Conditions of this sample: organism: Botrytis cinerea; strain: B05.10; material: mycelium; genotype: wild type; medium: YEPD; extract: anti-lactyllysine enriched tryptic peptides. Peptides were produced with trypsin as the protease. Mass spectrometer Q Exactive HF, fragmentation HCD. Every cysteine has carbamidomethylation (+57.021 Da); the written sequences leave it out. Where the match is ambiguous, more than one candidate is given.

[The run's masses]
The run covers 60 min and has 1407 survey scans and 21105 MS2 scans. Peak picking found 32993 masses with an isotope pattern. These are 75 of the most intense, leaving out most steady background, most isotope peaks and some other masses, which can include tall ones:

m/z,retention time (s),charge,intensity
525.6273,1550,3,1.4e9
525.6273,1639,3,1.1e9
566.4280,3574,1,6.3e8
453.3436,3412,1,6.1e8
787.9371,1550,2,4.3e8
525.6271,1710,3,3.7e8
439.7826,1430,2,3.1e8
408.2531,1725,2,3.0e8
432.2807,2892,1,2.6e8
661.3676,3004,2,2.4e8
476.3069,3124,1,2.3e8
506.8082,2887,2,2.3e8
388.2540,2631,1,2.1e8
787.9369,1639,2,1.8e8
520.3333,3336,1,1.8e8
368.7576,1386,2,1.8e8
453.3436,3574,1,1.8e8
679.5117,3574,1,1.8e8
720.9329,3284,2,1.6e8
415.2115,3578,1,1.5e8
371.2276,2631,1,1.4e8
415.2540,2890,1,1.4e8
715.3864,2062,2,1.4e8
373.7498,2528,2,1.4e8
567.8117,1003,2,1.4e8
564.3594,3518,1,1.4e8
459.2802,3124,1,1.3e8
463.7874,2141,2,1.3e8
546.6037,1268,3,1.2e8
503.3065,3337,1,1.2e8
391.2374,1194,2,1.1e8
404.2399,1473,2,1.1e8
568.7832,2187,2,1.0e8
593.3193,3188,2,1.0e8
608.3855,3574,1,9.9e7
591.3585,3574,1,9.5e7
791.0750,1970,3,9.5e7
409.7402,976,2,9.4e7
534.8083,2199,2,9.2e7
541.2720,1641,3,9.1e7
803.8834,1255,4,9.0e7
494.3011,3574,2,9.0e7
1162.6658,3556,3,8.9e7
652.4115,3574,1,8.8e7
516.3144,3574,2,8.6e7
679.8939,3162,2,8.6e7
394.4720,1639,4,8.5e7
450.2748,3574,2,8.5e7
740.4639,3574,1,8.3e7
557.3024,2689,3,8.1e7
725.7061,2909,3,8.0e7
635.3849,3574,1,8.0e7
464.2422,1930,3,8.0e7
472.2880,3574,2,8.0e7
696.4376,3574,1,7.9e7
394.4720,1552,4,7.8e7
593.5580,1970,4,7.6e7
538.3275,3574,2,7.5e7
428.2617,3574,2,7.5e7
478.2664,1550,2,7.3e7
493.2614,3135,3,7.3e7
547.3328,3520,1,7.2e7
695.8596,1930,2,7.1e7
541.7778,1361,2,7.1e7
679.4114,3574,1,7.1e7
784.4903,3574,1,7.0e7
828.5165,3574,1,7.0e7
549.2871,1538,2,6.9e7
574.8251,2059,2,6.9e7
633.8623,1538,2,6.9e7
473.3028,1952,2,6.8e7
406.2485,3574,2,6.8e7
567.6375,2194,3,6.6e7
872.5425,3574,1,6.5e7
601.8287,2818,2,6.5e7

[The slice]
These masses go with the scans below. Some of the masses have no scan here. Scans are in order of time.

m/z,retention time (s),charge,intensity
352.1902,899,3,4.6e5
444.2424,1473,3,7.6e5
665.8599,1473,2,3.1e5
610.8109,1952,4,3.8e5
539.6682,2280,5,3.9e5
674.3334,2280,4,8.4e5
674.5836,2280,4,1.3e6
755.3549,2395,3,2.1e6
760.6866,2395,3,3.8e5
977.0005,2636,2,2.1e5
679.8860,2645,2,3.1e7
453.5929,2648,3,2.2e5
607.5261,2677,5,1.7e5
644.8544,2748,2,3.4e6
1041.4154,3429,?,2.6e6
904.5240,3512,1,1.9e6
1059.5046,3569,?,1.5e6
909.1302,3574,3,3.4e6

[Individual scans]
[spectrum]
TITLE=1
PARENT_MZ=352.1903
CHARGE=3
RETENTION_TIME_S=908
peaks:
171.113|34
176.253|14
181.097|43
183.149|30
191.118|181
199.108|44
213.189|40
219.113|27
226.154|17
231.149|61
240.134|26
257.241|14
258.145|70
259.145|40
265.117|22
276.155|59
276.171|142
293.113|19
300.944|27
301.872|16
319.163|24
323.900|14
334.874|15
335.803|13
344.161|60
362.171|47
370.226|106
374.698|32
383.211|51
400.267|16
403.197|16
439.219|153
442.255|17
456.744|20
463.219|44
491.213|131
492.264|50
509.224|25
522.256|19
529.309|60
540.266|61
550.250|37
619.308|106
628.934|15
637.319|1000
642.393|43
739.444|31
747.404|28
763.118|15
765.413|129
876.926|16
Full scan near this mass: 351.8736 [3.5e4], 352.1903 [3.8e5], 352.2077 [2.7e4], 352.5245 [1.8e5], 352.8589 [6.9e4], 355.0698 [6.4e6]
Explained peaks: 276.155 -> y2 +EK | 439.219 -> y3 +Y | 540.266 -> y4 +T | 637.319 -> y5 +P | 319.163 -> y5^2 | 765.413 -> y6 +K | 383.211 -> y6^2 | 456.744 -> y7^2 +F | 492.264 -> y8^2 +A | 258.145 -> y2-H2O | 522.256 -> y4-H2O | 619.308 -> y5-H2O | 747.404 -> y6-H2O | 374.698 -> y6-NH3^2 | 171.113 -> int. PT-CO | 181.097 -> int. PT-H2O | 191.118 -> int. AF-CO | 199.108 -> int. PT | 219.113 -> int. AF | 226.154 -> int. KP | 265.117 -> int. TY | 276.171 -> int. FK | 293.113 -> int. YE | 344.161 -> int. PTY-H2O | 362.171 -> int. PTY | 491.213 -> int. PTYE
Best hit: AAFKPTYEK, probability 0.99

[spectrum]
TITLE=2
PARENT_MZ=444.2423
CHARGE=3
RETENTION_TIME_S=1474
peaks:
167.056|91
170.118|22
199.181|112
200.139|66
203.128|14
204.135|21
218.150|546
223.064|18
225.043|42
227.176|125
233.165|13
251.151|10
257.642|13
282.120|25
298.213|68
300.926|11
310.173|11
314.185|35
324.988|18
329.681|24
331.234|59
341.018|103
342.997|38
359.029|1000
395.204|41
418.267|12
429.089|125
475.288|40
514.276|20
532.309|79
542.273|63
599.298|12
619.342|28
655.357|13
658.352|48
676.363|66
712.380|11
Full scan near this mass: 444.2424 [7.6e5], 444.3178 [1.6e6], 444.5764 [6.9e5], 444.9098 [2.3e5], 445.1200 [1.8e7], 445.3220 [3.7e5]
Explained peaks: 204.135 -> y2 +GK | 418.267 -> y3 +K(+86.04) | 475.288 -> y4 +G | 532.309 -> y5 +G | 619.342 -> y6 +S | 310.173 -> y6^2 | 676.363 -> y7 +G | 282.120 -> b3 +GSH | 395.204 -> b4 +L | 542.273 -> b5 +F | 655.357 -> b6 +I | 712.380 -> b7 +G | 658.352 -> y7-H2O | 329.681 -> y7-H2O^2 | 514.276 -> a5
Best hit: GSHLFIGSGGK(+86.04)GK, probability 0.90

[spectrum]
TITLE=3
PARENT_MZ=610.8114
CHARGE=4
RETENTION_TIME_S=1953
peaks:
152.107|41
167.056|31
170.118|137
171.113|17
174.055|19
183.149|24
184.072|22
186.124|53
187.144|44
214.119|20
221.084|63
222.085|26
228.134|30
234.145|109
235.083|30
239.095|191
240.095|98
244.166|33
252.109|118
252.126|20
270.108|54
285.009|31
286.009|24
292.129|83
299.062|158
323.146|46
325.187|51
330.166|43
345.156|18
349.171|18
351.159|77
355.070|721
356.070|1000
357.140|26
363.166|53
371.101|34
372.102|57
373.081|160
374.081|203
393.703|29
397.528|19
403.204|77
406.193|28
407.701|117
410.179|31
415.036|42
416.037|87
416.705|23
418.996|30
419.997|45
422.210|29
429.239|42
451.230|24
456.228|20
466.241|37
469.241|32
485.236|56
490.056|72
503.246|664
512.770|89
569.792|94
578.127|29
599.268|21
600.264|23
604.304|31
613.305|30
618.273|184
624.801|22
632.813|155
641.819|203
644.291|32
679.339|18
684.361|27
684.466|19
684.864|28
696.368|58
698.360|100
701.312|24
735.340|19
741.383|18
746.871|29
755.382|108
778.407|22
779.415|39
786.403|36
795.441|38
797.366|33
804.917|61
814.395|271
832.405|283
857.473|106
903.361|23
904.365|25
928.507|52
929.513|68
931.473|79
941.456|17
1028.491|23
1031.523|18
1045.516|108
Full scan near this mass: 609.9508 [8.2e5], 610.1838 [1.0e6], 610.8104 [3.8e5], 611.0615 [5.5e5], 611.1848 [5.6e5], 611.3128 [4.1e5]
Explained peaks: 234.145 -> y2 +SK | 349.171 -> y3 +D | 406.193 -> y4 +G | 503.246 -> y5 +P | 252.126 -> y5^2 | 618.273 -> y6 +D | 832.405 -> y7 +K(+86.04) | 416.705 -> y7^2 | 931.473 -> y8 +V | 466.241 -> y8^2 | 1045.516 -> y9 +N | 252.109 -> b2 +NH | 323.146 -> b3 +A | 410.179 -> b4 +S | 644.291 -> b6 +PH | 701.312 -> b7 +G | 351.159 -> b7^2 | 814.395 -> b8 +I | 407.701 -> b8^2 | 456.228 -> b9^2 +P | 512.770 -> b10^2 +L | 569.792 -> b11^2 +N | 613.305 -> b12^2 +S | 641.819 -> b13^2 +G | 698.360 -> b14^2 +L | 755.382 -> b15^2 +N | 804.917 -> b16^2 +V | 485.236 -> y5-H2O | 600.264 -> y6-H2O | 1028.491 -> y9-NH3 | 235.083 -> b2-NH3 | 797.366 -> b8-NH3 | 604.304 -> b12-H2O^2 | 632.813 -> b13-H2O^2 | 746.871 -> b15-NH3^2 | 786.403 -> a8 | 171.113 -> int. GI | 186.124 -> int. NV-CO | 214.119 -> int. NV | 228.134 -> int. LN | 270.108 -> int. DPG | 325.187 -> int. PLN | 330.166 -> int. K(+86.04)D | 357.140 -> int. PGDS | 469.241 -> int. PLNSG
Best hit: NHASPHGIPLNSGLNVK(+86.04)DPGDSK, probability 0.90

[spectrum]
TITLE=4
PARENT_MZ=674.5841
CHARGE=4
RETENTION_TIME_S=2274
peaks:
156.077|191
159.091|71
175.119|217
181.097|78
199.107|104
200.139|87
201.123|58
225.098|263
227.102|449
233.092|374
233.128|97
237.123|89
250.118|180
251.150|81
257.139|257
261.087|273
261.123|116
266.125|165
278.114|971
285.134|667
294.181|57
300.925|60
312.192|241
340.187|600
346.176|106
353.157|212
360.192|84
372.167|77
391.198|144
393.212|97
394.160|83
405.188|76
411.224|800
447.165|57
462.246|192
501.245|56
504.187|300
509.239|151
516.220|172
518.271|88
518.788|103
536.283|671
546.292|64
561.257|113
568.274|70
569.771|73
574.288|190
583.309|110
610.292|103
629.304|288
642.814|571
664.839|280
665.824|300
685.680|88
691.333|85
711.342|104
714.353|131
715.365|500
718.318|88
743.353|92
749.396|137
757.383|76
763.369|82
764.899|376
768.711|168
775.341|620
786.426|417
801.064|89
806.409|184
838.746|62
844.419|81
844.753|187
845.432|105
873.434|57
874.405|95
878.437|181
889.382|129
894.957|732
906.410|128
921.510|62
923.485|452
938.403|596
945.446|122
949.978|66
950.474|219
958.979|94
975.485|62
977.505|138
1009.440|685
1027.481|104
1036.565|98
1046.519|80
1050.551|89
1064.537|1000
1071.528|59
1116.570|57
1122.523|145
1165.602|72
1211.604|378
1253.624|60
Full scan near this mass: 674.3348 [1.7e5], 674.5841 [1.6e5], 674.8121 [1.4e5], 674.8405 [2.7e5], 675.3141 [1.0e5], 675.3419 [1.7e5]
Explained peaks: 175.119 -> y1 +R | 536.283 -> y4 +PTY | 786.426 -> y6 +LH | 923.485 -> y7 +H | 462.246 -> y7^2 | 1036.565 -> y8 +I | 518.788 -> y8^2 | 1165.602 -> y9 +E | 583.309 -> y9^2 | 664.839 -> y10^2 +Y | 715.365 -> y11^2 +T | 764.899 -> y12^2 +V | 894.957 -> y14^2 +PY | 958.979 -> y15^2 +Q | 714.353 -> y17^3 +SH | 768.711 -> y18^3 +Y | 806.409 -> y19^3 +L | 844.419 -> y20^3 +N | 278.114 -> b2 +YN | 391.198 -> b3 +L | 906.410 -> b7 | 518.271 -> y4-H2O | 949.978 -> y15-H2O^2 | 950.474 -> y15-NH3^2 | 261.087 -> b2-NH3 | 889.382 -> b7-NH3 | 250.118 -> a2 | 353.157 -> int. SHQ | 360.192 -> int. PYV | 394.160 -> int. TYE | 501.245 -> int. LYSH | 516.220 -> int. YSHQ | 844.753 -> y20^3 isotope
Best hit: YNLYSHQPYVTYEIHLHPTYR via the M+1 peak, probability 0.99

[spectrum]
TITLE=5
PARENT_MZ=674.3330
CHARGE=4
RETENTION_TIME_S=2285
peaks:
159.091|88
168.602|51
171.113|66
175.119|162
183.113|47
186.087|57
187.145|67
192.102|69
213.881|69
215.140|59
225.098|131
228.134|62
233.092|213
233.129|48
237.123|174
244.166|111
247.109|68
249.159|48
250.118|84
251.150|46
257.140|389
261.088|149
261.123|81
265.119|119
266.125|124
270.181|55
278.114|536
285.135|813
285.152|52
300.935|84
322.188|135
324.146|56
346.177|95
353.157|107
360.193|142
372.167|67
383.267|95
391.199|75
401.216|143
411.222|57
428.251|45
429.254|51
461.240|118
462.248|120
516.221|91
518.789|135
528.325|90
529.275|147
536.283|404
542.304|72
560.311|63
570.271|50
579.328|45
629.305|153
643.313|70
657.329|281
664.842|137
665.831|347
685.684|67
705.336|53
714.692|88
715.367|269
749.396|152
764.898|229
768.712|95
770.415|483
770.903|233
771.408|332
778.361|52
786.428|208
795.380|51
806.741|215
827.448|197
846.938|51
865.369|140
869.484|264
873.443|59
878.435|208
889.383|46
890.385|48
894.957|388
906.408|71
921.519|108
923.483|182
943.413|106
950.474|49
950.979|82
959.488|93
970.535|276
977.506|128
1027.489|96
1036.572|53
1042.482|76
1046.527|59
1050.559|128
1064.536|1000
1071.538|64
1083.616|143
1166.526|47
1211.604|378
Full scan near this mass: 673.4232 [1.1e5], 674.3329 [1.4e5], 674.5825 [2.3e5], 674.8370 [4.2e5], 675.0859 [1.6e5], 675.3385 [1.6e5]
Explained peaks: 175.119 -> y1 +R | 536.283 -> y4 +PTY | 786.428 -> y6 +LH | 923.483 -> y7 +H | 462.248 -> y7^2 | 1036.572 -> y8 +I | 518.789 -> y8^2 | 664.842 -> y10^2 +YE | 715.367 -> y11^2 +T | 764.898 -> y12^2 +V | 894.957 -> y14^2 +PY | 768.712 -> y18^3 | 278.114 -> b2 +YN | 391.199 -> b3 +L | 778.361 -> b6 +YSH | 906.408 -> b7 +Q | 1166.526 -> b9 +PY | 950.474 -> y15-NH3^2 | 261.088 -> b2-NH3 | 889.383 -> b7-NH3 | 250.118 -> a2 | 353.157 -> int. SHQ | 360.193 -> int. PYV | 461.240 -> int. PYVT | 516.221 -> int. YSHQ | 890.385 -> b7-NH3 isotope | 950.979 -> y15-NH3^2 isotope
Best hit: YNLYSHQPYVTYEIHLHPTYR, probability 0.99
Probable co-eluting peptide: HFSVEGQLEFR [z=2] - 285.135 -> b2 | 322.188 -> y2 | 372.167 -> b3 | 749.396 -> y6 | 878.435 -> y7 | 977.506 -> y8 | 1027.489 -> b9 | 1064.536 -> y9 | 1211.604 -> y10

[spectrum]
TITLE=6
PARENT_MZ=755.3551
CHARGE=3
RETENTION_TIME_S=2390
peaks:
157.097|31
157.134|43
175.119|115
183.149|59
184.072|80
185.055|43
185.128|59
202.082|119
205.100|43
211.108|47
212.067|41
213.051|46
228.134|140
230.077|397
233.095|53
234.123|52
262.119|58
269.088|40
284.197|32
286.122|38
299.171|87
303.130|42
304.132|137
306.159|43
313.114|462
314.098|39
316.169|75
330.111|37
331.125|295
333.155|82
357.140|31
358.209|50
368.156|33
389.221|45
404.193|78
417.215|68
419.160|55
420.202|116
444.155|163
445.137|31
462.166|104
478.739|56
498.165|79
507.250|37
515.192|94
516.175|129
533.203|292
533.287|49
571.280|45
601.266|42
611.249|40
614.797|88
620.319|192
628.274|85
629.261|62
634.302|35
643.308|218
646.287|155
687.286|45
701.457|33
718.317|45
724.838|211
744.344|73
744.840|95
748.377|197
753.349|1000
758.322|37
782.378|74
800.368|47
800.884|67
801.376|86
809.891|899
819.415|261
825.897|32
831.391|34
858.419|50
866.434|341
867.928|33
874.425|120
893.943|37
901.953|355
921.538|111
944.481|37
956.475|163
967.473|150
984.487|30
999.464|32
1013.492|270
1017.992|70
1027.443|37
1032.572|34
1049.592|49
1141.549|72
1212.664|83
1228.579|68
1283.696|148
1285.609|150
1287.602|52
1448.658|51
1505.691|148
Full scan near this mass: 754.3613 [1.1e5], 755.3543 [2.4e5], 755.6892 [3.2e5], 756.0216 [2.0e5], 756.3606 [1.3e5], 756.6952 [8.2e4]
Explained peaks: 175.119 -> y1 +R | 306.159 -> y2 +M | 420.202 -> y3 +N | 533.287 -> y4 +L | 620.319 -> y5 +S | 748.377 -> y6 +Q | 819.415 -> y7 +A | 956.475 -> y8 +H | 478.739 -> y8^2 | 1013.492 -> y9 +G | 507.250 -> y9^2 | 1141.549 -> y10 +Q | 571.280 -> y10^2 | 1228.579 -> y11 +S | 614.797 -> y11^2 | 1285.609 -> y12 +G | 643.308 -> y12^2 | 1448.658 -> y13 +Y | 724.838 -> y13^2 | 1505.691 -> y14 +G | 753.349 -> y14^2 | 809.891 -> y15^2 +I | 866.434 -> y16^2 +I | 901.953 -> y17^2 +A | 967.473 -> y18^2 +M | 1017.992 -> y19^2 +T | 230.077 -> b2 +ND | 331.125 -> b3 +T | 462.166 -> b4 +M | 533.203 -> b5 +A | 646.287 -> b6 +I | 634.302 -> y12-H2O^2 | 744.344 -> y14-H2O^2 | 744.840 -> y14-NH3^2 | 800.884 -> y15-H2O^2 | 801.376 -> y15-NH3^2 | 212.067 -> b2-H2O | 213.051 -> b2-NH3 | 313.114 -> b3-H2O | 314.098 -> b3-NH3 | 444.155 -> b4-H2O | 445.137 -> b4-NH3 | 515.192 -> b5-H2O | 516.175 -> b5-NH3 | 628.274 -> b6-H2O | 629.261 -> b6-NH3 | 202.082 -> a2 | 303.130 -> a3 | 157.134 -> int. AI-CO | 185.128 -> int. AI | 205.100 -> int. TM-CO | 228.134 -> int. LN | 233.095 -> int. TM | 284.197 -> int. IIG | 286.122 -> int. TMA-H2O | 304.132 -> int. TMA | 316.169 -> int. MAI | 417.215 -> int. TMAI | 419.160 -> int. DTMA
Best hit: NDTMAIIGYGSQGHAQSLNMR, probability 0.99

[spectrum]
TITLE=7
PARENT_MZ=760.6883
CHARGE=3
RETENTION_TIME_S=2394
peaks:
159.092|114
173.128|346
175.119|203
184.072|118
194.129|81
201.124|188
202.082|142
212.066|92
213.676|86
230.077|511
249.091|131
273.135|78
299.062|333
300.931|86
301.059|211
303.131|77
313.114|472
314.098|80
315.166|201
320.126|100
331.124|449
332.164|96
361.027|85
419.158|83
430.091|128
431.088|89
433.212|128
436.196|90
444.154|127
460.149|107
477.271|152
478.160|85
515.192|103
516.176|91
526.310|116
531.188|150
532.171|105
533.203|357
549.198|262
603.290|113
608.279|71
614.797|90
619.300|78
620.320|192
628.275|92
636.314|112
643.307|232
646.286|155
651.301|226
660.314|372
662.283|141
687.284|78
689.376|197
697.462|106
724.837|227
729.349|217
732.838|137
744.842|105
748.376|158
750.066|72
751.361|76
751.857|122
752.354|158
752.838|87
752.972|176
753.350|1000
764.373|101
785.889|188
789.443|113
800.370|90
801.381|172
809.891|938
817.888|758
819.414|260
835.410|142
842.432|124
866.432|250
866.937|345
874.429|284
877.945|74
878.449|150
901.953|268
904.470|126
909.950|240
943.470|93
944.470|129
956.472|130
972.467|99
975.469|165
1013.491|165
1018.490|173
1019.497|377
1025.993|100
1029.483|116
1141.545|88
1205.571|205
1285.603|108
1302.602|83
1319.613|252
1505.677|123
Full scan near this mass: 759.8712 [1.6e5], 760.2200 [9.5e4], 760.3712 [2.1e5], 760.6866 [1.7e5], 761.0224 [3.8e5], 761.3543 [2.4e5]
Compared with scan 6, this peptide measures about 16.00 Da heavier. Shared peaks include scan 6's y11^2, y12, y12^2, y13^2, y14^2, y15^2, y16^2 and y17^2. Shifted by that mass, divided by the ion's charge: that scan's b4 to 478.160, b5 to 549.198, b6 to 662.283, y18^2 to 975.469, y19^2 to 1025.993.
Explained peaks: 175.119 -> y1 +R | 620.320 -> y5 | 748.376 -> y6 +Q | 819.414 -> y7 +A | 956.472 -> y8 +H | 1013.491 -> y9 +G | 1141.545 -> y10 +Q | 614.797 -> y11^2 +S | 1285.603 -> y12 +G | 643.307 -> y12^2 | 724.837 -> y13^2 +Y | 753.350 -> y14^2 +G | 809.891 -> y15^2 +I | 866.432 -> y16^2 +I | 901.953 -> y17^2 +A | 975.469 -> y18^2 +M(+15.99) | 1025.993 -> y19^2 +T | 230.077 -> b2 +ND | 331.124 -> b3 +T | 478.160 -> b4 +M(+15.99) | 549.198 -> b5 +A | 662.283 -> b6 +I | 603.290 -> y5-NH3 | 744.842 -> y14-NH3^2 | 801.381 -> y15-NH3^2 | 943.470 -> y18-CH4SO^2 | 212.066 -> b2-H2O | 313.114 -> b3-H2O | 314.098 -> b3-NH3 | 460.149 -> b4-H2O | 531.188 -> b5-H2O | 532.171 -> b5-NH3 | 202.082 -> a2 | 303.131 -> a3 | 173.128 -> int. SL-CO | 201.124 -> int. SL | 249.091 -> int. TM(+15.99) | 315.166 -> int. SLN | 320.126 -> int. TM(+15.99)A | 332.164 -> int. M(+15.99)AI | 433.212 -> int. TM(+15.99)AI | 866.937 -> y16^2 isotope
Best hit: NDTM(+15.99)AIIGYGSQGHAQSLNMR, probability 0.99

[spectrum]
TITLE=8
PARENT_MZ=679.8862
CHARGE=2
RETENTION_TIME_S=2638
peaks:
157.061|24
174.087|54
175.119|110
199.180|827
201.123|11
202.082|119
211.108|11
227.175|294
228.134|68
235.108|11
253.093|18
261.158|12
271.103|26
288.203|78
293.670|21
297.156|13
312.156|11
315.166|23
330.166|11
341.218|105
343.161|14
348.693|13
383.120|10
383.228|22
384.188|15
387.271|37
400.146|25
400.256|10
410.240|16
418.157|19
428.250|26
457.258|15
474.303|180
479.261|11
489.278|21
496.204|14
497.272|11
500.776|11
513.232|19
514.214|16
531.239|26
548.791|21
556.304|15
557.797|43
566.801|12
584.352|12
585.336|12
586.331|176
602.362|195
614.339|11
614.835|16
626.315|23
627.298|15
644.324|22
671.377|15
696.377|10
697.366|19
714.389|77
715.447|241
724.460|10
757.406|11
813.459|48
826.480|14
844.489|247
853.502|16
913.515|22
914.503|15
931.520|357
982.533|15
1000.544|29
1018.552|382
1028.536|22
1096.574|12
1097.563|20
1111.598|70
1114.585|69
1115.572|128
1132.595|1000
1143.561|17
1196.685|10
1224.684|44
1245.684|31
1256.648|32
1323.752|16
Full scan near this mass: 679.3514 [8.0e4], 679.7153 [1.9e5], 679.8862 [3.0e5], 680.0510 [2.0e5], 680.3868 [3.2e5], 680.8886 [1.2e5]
Explained peaks: 175.119 -> y1 +R | 288.203 -> y2 +I | 387.271 -> y3 +V | 474.303 -> y4 +S | 602.362 -> y5 +Q | 715.447 -> y6 +L | 844.489 -> y7 +E | 931.520 -> y8 +S | 1018.552 -> y9 +S | 1132.595 -> y10 +N | 566.801 -> y10^2 | 1245.684 -> y11 +I | 227.175 -> b2 +LI | 341.218 -> b3 +N | 428.250 -> b4 +S | 644.324 -> b6 +SE | 757.406 -> b7 +L | 584.352 -> y5-H2O | 585.336 -> y5-NH3 | 826.480 -> y7-H2O | 913.515 -> y8-H2O | 457.258 -> y8-H2O^2 | 1000.544 -> y9-H2O | 500.776 -> y9-H2O^2 | 1114.585 -> y10-H2O | 1115.572 -> y10-NH3 | 557.797 -> y10-H2O^2 | 614.339 -> y11-H2O^2 | 614.835 -> y11-NH3^2 | 410.240 -> b4-H2O | 497.272 -> b5-H2O | 626.315 -> b6-H2O | 627.298 -> b6-NH3 | 199.180 -> a2 | 400.256 -> a4 | 671.377 -> p-NH3^2 | 174.087 -> int. NS-CO | 202.082 -> int. NS | 228.134 -> int. IN | 297.156 -> int. INS-H2O | 312.156 -> int. SEL-H2O | 315.166 -> int. INS | 330.166 -> int. SEL | 418.157 -> int. NSSE
Best hit: LINSSELQSVIR, probability 0.90; or LINSSEIQSVLR, probability 0.10

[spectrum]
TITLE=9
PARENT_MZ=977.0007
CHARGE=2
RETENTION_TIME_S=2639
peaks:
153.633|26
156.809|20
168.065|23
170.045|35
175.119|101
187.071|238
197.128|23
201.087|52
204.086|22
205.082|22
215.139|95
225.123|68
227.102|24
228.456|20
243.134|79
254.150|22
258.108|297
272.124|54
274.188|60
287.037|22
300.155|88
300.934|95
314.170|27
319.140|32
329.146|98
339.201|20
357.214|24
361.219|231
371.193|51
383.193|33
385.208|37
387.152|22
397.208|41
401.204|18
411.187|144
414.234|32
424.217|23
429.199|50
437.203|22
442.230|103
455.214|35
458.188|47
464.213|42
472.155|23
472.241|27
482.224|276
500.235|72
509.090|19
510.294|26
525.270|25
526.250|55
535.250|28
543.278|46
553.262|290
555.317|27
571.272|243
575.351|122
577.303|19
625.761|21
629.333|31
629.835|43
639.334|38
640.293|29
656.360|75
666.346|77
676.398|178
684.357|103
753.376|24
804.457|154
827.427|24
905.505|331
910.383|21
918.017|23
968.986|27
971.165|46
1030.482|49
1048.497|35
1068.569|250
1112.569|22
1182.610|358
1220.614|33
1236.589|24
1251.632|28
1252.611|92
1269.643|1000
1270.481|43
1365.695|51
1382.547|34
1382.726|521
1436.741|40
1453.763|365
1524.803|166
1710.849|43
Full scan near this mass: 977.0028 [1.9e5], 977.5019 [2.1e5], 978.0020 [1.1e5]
Explained peaks: 175.119 -> y1 +R | 274.188 -> y2 +V | 361.219 -> y3 +S | 575.351 -> y4 +K(+86.04) | 676.398 -> y5 +T | 804.457 -> y6 +Q | 905.505 -> y7 +T | 1068.569 -> y8 +Y | 1182.610 -> y9 +N | 1269.643 -> y10 +S | 1382.726 -> y11 +L | 1453.763 -> y12 +A | 1524.803 -> y13 +A | 827.427 -> y14^2 +E | 243.134 -> b2 +EL | 300.155 -> b3 +G | 429.199 -> b4 +E | 500.235 -> b5 +A | 571.272 -> b6 +A | 684.357 -> b7 +L | 1048.497 -> b10 +SNY | 1251.632 -> y10-H2O | 1252.611 -> y10-NH3 | 1365.695 -> y11-NH3 | 1436.741 -> y12-NH3 | 225.123 -> b2-H2O | 411.187 -> b4-H2O | 482.224 -> b5-H2O | 553.262 -> b6-H2O | 666.346 -> b7-H2O | 753.376 -> b8-H2O | 1030.482 -> b10-H2O | 215.139 -> a2 | 401.204 -> a4 | 472.241 -> a5 | 543.278 -> a6 | 656.360 -> a7 | 187.071 -> int. GE | 201.087 -> int. EA | 258.108 -> int. GEA | 272.124 -> int. EAA | 329.146 -> int. GEAA | 371.193 -> int. LGEA | 385.208 -> int. EAAL
Best hit: ELGEAALSNYTQTK(+86.04)SVR, probability 0.90

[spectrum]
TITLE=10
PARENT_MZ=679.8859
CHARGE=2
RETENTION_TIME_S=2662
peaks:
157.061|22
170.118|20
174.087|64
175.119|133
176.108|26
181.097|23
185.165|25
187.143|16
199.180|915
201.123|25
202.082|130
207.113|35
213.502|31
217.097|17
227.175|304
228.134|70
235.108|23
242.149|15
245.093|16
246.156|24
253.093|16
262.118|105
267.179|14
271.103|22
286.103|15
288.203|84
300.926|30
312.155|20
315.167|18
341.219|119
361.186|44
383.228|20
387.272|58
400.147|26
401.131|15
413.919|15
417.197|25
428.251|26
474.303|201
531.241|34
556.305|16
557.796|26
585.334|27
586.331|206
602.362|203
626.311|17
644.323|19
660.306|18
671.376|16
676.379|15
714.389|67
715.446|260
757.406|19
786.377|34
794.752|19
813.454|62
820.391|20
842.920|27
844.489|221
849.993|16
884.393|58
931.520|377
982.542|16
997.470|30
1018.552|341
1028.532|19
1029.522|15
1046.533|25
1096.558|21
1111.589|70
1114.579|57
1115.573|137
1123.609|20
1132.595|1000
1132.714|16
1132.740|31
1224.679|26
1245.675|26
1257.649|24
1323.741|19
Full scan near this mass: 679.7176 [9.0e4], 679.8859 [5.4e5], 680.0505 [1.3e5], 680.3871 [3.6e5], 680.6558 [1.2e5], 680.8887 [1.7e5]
The same precursor as scan 8 and at about the same time. Recurring here: scan 8's y4, y5, y6, y7, y8, y9, y10 and y11.
Explained peaks: 175.119 -> y1 +R | 288.203 -> y2 +I | 387.272 -> y3 +V | 474.303 -> y4 +S | 602.362 -> y5 +Q | 715.446 -> y6 +L | 844.489 -> y7 +E | 931.520 -> y8 +S | 1018.552 -> y9 +S | 1132.595 -> y10 +N | 1245.675 -> y11 +I | 227.175 -> b2 +LI | 341.219 -> b3 +N | 428.251 -> b4 +S | 644.323 -> b6 +SE | 757.406 -> b7 +L | 585.334 -> y5-NH3 | 1114.579 -> y10-H2O | 1115.573 -> y10-NH3 | 557.796 -> y10-H2O^2 | 626.311 -> b6-H2O | 199.180 -> a2 | 671.376 -> p-NH3^2 | 174.087 -> int. NS-CO | 202.082 -> int. NS | 228.134 -> int. IN | 242.149 -> int. LQ | 315.167 -> int. INS | 417.197 -> int. SSEL
Best hit: LINSSELQSVIR, probability 0.90; or LINSSEIQSVLR, probability 0.10

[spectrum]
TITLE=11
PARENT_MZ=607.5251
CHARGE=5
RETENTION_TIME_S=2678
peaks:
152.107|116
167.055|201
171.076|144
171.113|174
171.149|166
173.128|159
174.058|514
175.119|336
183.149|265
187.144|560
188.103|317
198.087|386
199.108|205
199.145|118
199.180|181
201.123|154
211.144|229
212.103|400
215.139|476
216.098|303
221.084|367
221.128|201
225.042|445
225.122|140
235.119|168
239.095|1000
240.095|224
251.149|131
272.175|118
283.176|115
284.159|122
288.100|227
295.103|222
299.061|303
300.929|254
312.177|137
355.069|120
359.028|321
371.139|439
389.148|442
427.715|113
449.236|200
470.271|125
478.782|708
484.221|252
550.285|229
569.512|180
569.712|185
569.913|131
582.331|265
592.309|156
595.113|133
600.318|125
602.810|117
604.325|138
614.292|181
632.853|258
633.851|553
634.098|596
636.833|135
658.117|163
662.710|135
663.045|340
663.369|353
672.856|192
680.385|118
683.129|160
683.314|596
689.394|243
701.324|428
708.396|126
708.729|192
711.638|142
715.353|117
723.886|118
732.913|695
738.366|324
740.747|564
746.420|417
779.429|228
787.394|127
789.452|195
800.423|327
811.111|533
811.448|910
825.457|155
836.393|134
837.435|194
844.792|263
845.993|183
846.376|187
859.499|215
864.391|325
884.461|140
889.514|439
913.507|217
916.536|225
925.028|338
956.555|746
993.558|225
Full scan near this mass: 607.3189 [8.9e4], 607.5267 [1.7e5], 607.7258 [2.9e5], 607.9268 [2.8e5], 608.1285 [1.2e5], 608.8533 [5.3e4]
Explained peaks: 175.119 -> y1 +R | 312.177 -> y2 +H | 449.236 -> y3 +H | 225.122 -> y3^2 | 550.285 -> y4 +T | 663.369 -> y5 +L | 800.423 -> y6 +H | 913.507 -> y7 +L | 582.331 -> y9^2 +HL | 632.853 -> y10^2 +T | 689.394 -> y11^2 +L | 732.913 -> y12^2 +S | 789.452 -> y13^2 +L | 845.993 -> y14^2 +L | 889.514 -> y15^2 +S | 925.028 -> y16^2 +A | 993.558 -> y17^2 +H | 662.710 -> y17^3 | 708.396 -> y18^3 +H | 740.747 -> y19^3 +P | 811.111 -> y21^3 +PN | 844.792 -> y22^3 +T | 174.058 -> b1 +(+42.01)-M | 288.100 -> b2 +N | 389.148 -> b3 +T | 680.385 -> y11-H2O^2 | 371.139 -> b3-H2O | 484.221 -> b4-H2O | 683.314 -> b6-NH3 | 708.729 -> y18^3 isotope | 811.448 -> y21^3 isotope
Best hit: (+42.01)-MNTLTPNPHHASLLSLTHLLHLTHHR, probability 0.99

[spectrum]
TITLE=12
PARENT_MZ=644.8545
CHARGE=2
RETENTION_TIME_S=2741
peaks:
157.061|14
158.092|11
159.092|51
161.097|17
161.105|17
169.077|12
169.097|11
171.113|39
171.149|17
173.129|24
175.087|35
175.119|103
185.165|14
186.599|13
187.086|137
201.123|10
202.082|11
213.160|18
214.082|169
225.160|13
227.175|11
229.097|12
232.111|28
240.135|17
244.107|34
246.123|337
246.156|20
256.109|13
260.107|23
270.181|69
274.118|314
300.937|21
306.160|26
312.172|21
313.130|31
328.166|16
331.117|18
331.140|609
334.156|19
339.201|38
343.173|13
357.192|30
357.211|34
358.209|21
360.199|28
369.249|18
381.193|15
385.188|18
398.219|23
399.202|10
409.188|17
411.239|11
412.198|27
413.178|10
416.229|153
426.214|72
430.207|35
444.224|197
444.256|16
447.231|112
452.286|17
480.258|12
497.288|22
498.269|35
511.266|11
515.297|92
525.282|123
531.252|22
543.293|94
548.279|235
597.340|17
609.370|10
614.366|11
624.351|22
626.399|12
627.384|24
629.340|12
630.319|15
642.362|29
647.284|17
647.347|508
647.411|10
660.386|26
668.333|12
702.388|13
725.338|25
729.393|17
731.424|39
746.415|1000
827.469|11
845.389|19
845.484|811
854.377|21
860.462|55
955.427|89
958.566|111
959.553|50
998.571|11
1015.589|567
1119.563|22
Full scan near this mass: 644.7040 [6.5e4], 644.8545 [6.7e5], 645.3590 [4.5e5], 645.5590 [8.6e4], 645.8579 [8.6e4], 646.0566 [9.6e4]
Explained peaks: 175.119 -> y1 +R | 246.156 -> y2 +A | 360.199 -> y3 +N | 447.231 -> y4 +S | 548.279 -> y5 +T | 647.347 -> y6 +V | 746.415 -> y7 +V | 845.484 -> y8 +V | 958.566 -> y9 +L | 1015.589 -> y10 +G | 274.118 -> b2 +SW | 331.140 -> b3 +G | 444.224 -> b4 +L | 543.293 -> b5 +V | 642.362 -> b6 +V | 158.092 -> y1-NH3 | 343.173 -> y3-NH3 | 430.207 -> y4-NH3 | 531.252 -> y5-NH3 | 629.340 -> y6-H2O | 630.319 -> y6-NH3 | 729.393 -> y7-NH3 | 827.469 -> y8-H2O | 998.571 -> y10-NH3 | 256.109 -> b2-H2O | 313.130 -> b3-H2O | 426.214 -> b4-H2O | 525.282 -> b5-H2O | 624.351 -> b6-H2O | 246.123 -> a2 | 416.229 -> a4 | 515.297 -> a5 | 614.366 -> a6 | 171.113 -> int. GL | 173.129 -> int. VT-CO | 185.165 -> int. LV-CO | 201.123 -> int. VT | 202.082 -> int. SN | 213.160 -> int. LV | 244.107 -> int. WG | 270.181 -> int. GLV | 357.192 -> int. WGL | 369.249 -> int. GLVV | 159.092 -> imm. W
Best hit: SWGLVVVTSNAR, probability 0.99

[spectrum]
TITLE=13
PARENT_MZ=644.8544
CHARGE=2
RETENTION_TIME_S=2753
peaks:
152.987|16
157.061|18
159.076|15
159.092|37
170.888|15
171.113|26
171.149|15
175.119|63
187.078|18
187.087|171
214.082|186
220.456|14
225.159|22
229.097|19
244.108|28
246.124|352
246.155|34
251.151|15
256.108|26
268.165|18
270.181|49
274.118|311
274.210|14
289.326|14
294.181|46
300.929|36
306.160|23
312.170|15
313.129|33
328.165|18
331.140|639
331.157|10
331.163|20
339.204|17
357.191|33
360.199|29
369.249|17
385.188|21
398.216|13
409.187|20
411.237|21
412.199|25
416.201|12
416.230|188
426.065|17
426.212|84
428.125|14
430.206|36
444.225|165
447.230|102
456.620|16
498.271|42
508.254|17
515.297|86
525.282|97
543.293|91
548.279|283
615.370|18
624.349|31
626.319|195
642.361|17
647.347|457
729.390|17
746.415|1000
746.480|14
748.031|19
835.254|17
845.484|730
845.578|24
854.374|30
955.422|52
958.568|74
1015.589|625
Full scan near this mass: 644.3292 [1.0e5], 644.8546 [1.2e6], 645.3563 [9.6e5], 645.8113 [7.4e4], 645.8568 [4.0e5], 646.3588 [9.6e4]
Same precursor as scan 12 and at about the same time. The peaks in common include that scan's y3, y4, y5, y6, y7, y8, y9 and y10.
Explained peaks: 175.119 -> y1 +R | 246.155 -> y2 +A | 360.199 -> y3 +N | 447.230 -> y4 +S | 548.279 -> y5 +T | 647.347 -> y6 +V | 746.415 -> y7 +V | 845.484 -> y8 +V | 958.568 -> y9 +L | 1015.589 -> y10 +G | 274.118 -> b2 +SW | 331.140 -> b3 +G | 444.225 -> b4 +L | 543.293 -> b5 +V | 642.361 -> b6 +V | 430.206 -> y4-NH3 | 729.390 -> y7-NH3 | 256.108 -> b2-H2O | 313.129 -> b3-H2O | 426.212 -> b4-H2O | 525.282 -> b5-H2O | 624.349 -> b6-H2O | 246.124 -> a2 | 416.230 -> a4 | 515.297 -> a5 | 171.113 -> int. GL | 244.108 -> int. WG | 270.181 -> int. GLV | 357.191 -> int. WGL | 369.249 -> int. GLVV | 159.092 -> imm. W
Best hit: SWGLVVVTSNAR, probability 0.99

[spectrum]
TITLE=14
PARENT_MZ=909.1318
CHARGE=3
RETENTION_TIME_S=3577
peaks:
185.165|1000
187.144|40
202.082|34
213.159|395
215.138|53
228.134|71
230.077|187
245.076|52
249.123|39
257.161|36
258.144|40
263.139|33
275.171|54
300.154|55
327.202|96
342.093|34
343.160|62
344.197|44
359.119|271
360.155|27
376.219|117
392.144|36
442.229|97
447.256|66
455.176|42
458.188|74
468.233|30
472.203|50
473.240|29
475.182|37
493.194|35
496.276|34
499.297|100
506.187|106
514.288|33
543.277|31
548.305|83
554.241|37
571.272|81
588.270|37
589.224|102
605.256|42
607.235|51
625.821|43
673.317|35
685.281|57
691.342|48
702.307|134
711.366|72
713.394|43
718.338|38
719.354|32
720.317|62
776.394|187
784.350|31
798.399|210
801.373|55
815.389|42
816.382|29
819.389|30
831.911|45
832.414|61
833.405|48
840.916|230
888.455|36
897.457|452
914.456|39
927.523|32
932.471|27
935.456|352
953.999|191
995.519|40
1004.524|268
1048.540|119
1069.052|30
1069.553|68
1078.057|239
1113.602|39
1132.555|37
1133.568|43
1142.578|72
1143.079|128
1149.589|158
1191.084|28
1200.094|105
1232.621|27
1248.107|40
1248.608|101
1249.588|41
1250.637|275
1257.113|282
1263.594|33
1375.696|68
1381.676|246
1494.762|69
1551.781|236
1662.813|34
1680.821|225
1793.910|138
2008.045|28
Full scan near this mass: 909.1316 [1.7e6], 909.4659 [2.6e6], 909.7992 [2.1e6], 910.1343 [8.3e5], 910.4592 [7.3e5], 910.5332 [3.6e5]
Explained peaks: 275.171 -> y2 +QK | 376.219 -> y3 +T | 447.256 -> y4 +A | 548.305 -> y5 +T | 711.366 -> y6 +Y | 798.399 -> y7 +S | 935.456 -> y8 +H | 468.233 -> y8^2 | 1048.540 -> y9 +I | 1149.589 -> y10 +T | 1250.637 -> y11 +T | 625.821 -> y11^2 | 1381.676 -> y12 +M | 691.342 -> y12^2 | 1494.762 -> y13 +L | 1551.781 -> y14 +G | 776.394 -> y14^2 | 1680.821 -> y15 +E | 840.916 -> y15^2 | 1793.910 -> y16 +I | 897.457 -> y16^2 | 953.999 -> y17^2 +I | 2008.045 -> y18 +T | 1004.524 -> y18^2 | 1078.057 -> y19^2 +F | 1142.578 -> y20^2 +E | 1200.094 -> y21^2 +D | 1257.113 -> y22^2 +N | 213.159 -> b2 +VI | 327.202 -> b3 +N | 442.229 -> b4 +D | 571.272 -> b5 +E | 718.338 -> b6 +F | 819.389 -> b7 +T | 932.471 -> b8 +I | 257.161 -> y2-H2O | 258.144 -> y2-NH3 | 1132.555 -> y10-NH3 | 1232.621 -> y11-H2O | 1662.813 -> y15-H2O | 831.911 -> y15-H2O^2 | 888.455 -> y16-H2O^2 | 995.519 -> y18-H2O^2 | 1069.052 -> y19-H2O^2 | 1069.553 -> y19-NH3^2 | 1133.568 -> y20-H2O^2 | 1191.084 -> y21-H2O^2 | 1248.107 -> y22-H2O^2 | 1248.608 -> y22-NH3^2 | 554.241 -> b5-NH3 | 801.373 -> b7-H2O | 914.456 -> b8-H2O | 185.165 -> a2 | 543.277 -> a5 | 187.144 -> int. TI-CO | 202.082 -> int. ND-CO | 215.138 -> int. TI | 228.134 -> int. IN | 230.077 -> int. ND | 245.076 -> int. DE | 249.123 -> int. FT | 300.154 -> int. IEG | 343.160 -> int. IND | 359.119 -> int. NDE | 392.144 -> int. DEF | 472.203 -> int. INDE | 493.194 -> int. DEFT | 506.187 -> int. NDEF | 832.414 -> y15-H2O^2 isotope | 1143.079 -> y20^2 isotope
Best hit: VINDEFTIIEGLMTTIHSYTATQK, probability 0.99

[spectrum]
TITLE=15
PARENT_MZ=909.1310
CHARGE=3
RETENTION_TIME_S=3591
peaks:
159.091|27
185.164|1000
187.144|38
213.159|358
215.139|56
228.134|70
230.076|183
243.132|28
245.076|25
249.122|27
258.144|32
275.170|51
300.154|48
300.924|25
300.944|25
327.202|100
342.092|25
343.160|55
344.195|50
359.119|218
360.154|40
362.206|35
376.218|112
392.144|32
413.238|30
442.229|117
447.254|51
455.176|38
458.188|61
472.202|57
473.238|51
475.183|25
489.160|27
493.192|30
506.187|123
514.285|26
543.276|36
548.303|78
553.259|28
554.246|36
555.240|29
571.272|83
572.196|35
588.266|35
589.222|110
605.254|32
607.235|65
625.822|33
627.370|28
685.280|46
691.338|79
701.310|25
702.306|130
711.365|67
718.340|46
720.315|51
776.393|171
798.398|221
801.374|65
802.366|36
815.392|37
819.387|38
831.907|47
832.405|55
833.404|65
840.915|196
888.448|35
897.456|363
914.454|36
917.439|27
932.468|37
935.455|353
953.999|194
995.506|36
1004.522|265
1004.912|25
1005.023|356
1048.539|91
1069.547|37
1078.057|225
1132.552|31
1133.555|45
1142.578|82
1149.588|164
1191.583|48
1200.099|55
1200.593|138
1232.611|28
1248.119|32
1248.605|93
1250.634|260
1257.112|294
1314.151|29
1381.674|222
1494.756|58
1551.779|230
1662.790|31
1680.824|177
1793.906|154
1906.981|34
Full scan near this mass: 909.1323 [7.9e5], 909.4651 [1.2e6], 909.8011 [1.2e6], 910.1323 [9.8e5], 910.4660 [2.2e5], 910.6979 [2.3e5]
Same precursor as scan 14 and at about the same time. The peaks in common include that scan's y16, y16^2, y17^2, y18^2, y19^2, y20^2, y21^2 and y22^2.
Explained peaks: 275.170 -> y2 +QK | 376.218 -> y3 +T | 447.254 -> y4 +A | 548.303 -> y5 +T | 711.365 -> y6 +Y | 798.398 -> y7 +S | 935.455 -> y8 +H | 1048.539 -> y9 +I | 1149.588 -> y10 +T | 1250.634 -> y11 +T | 625.822 -> y11^2 | 1381.674 -> y12 +M | 691.338 -> y12^2 | 1494.756 -> y13 +L | 1551.779 -> y14 +G | 776.393 -> y14^2 | 1680.824 -> y15 +E | 840.915 -> y15^2 | 1793.906 -> y16 +I | 897.456 -> y16^2 | 1906.981 -> y17 +I | 953.999 -> y17^2 | 1004.522 -> y18^2 +T | 1078.057 -> y19^2 +F | 1142.578 -> y20^2 +E | 1200.099 -> y21^2 +D | 1257.112 -> y22^2 +N | 213.159 -> b2 +VI | 327.202 -> b3 +N | 442.229 -> b4 +D | 571.272 -> b5 +E | 718.340 -> b6 +F | 819.387 -> b7 +T | 932.468 -> b8 +I | 258.144 -> y2-NH3 | 917.439 -> y8-H2O | 1132.552 -> y10-NH3 | 831.907 -> y15-H2O^2 | 832.405 -> y15-NH3^2 | 888.448 -> y16-H2O^2 | 1069.547 -> y19-NH3^2 | 1191.583 -> y21-NH3^2 | 1248.605 -> y22-NH3^2 | 553.259 -> b5-H2O | 554.246 -> b5-NH3 | 701.310 -> b6-NH3 | 801.374 -> b7-H2O | 802.366 -> b7-NH3 | 914.454 -> b8-H2O | 185.164 -> a2 | 543.276 -> a5 | 187.144 -> int. TI-CO | 215.139 -> int. TI | 228.134 -> int. IN | 230.076 -> int. ND | 243.132 -> int. IE | 245.076 -> int. DE | 249.122 -> int. FT | 300.154 -> int. IEG | 343.160 -> int. IND | 344.195 -> int. FTI-H2O | 359.119 -> int. NDE | 362.206 -> int. FTI | 392.144 -> int. DEF | 413.238 -> int. IIEG | 472.202 -> int. INDE | 493.192 -> int. DEFT | 506.187 -> int. NDEF | 1005.023 -> y18^2 isotope | 1200.593 -> y21^2 isotope
Best hit: VINDEFTIIEGLMTTIHSYTATQK, probability 0.99

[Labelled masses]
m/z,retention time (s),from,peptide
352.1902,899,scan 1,AAFKPTYEK
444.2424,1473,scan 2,GSHLFIGSGGK(+86.04)GK
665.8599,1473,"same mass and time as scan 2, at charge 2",GSHLFIGSGGK(+86.04)GK
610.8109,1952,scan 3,NHASPHGIPLNSGLNVK(+86.04)DPGDSK
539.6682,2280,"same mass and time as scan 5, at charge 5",YNLYSHQPYVTYEIHLHPTYR
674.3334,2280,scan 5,YNLYSHQPYVTYEIHLHPTYR
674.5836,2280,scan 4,YNLYSHQPYVTYEIHLHPTYR via the M+1 peak
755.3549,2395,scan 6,NDTMAIIGYGSQGHAQSLNMR
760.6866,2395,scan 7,NDTM(+15.99)AIIGYGSQGHAQSLNMR
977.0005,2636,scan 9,ELGEAALSNYTQTK(+86.04)SVR
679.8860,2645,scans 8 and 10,LINSSELQSVIR
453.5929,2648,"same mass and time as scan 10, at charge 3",LINSSELQSVIR
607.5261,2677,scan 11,(+42.01)-MNTLTPNPHHASLLSLTHLLHLTHHR
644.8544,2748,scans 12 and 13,SWGLVVVTSNAR
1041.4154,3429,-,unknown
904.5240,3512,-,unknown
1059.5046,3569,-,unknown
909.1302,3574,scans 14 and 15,VINDEFTIIEGLMTTIHSYTATQK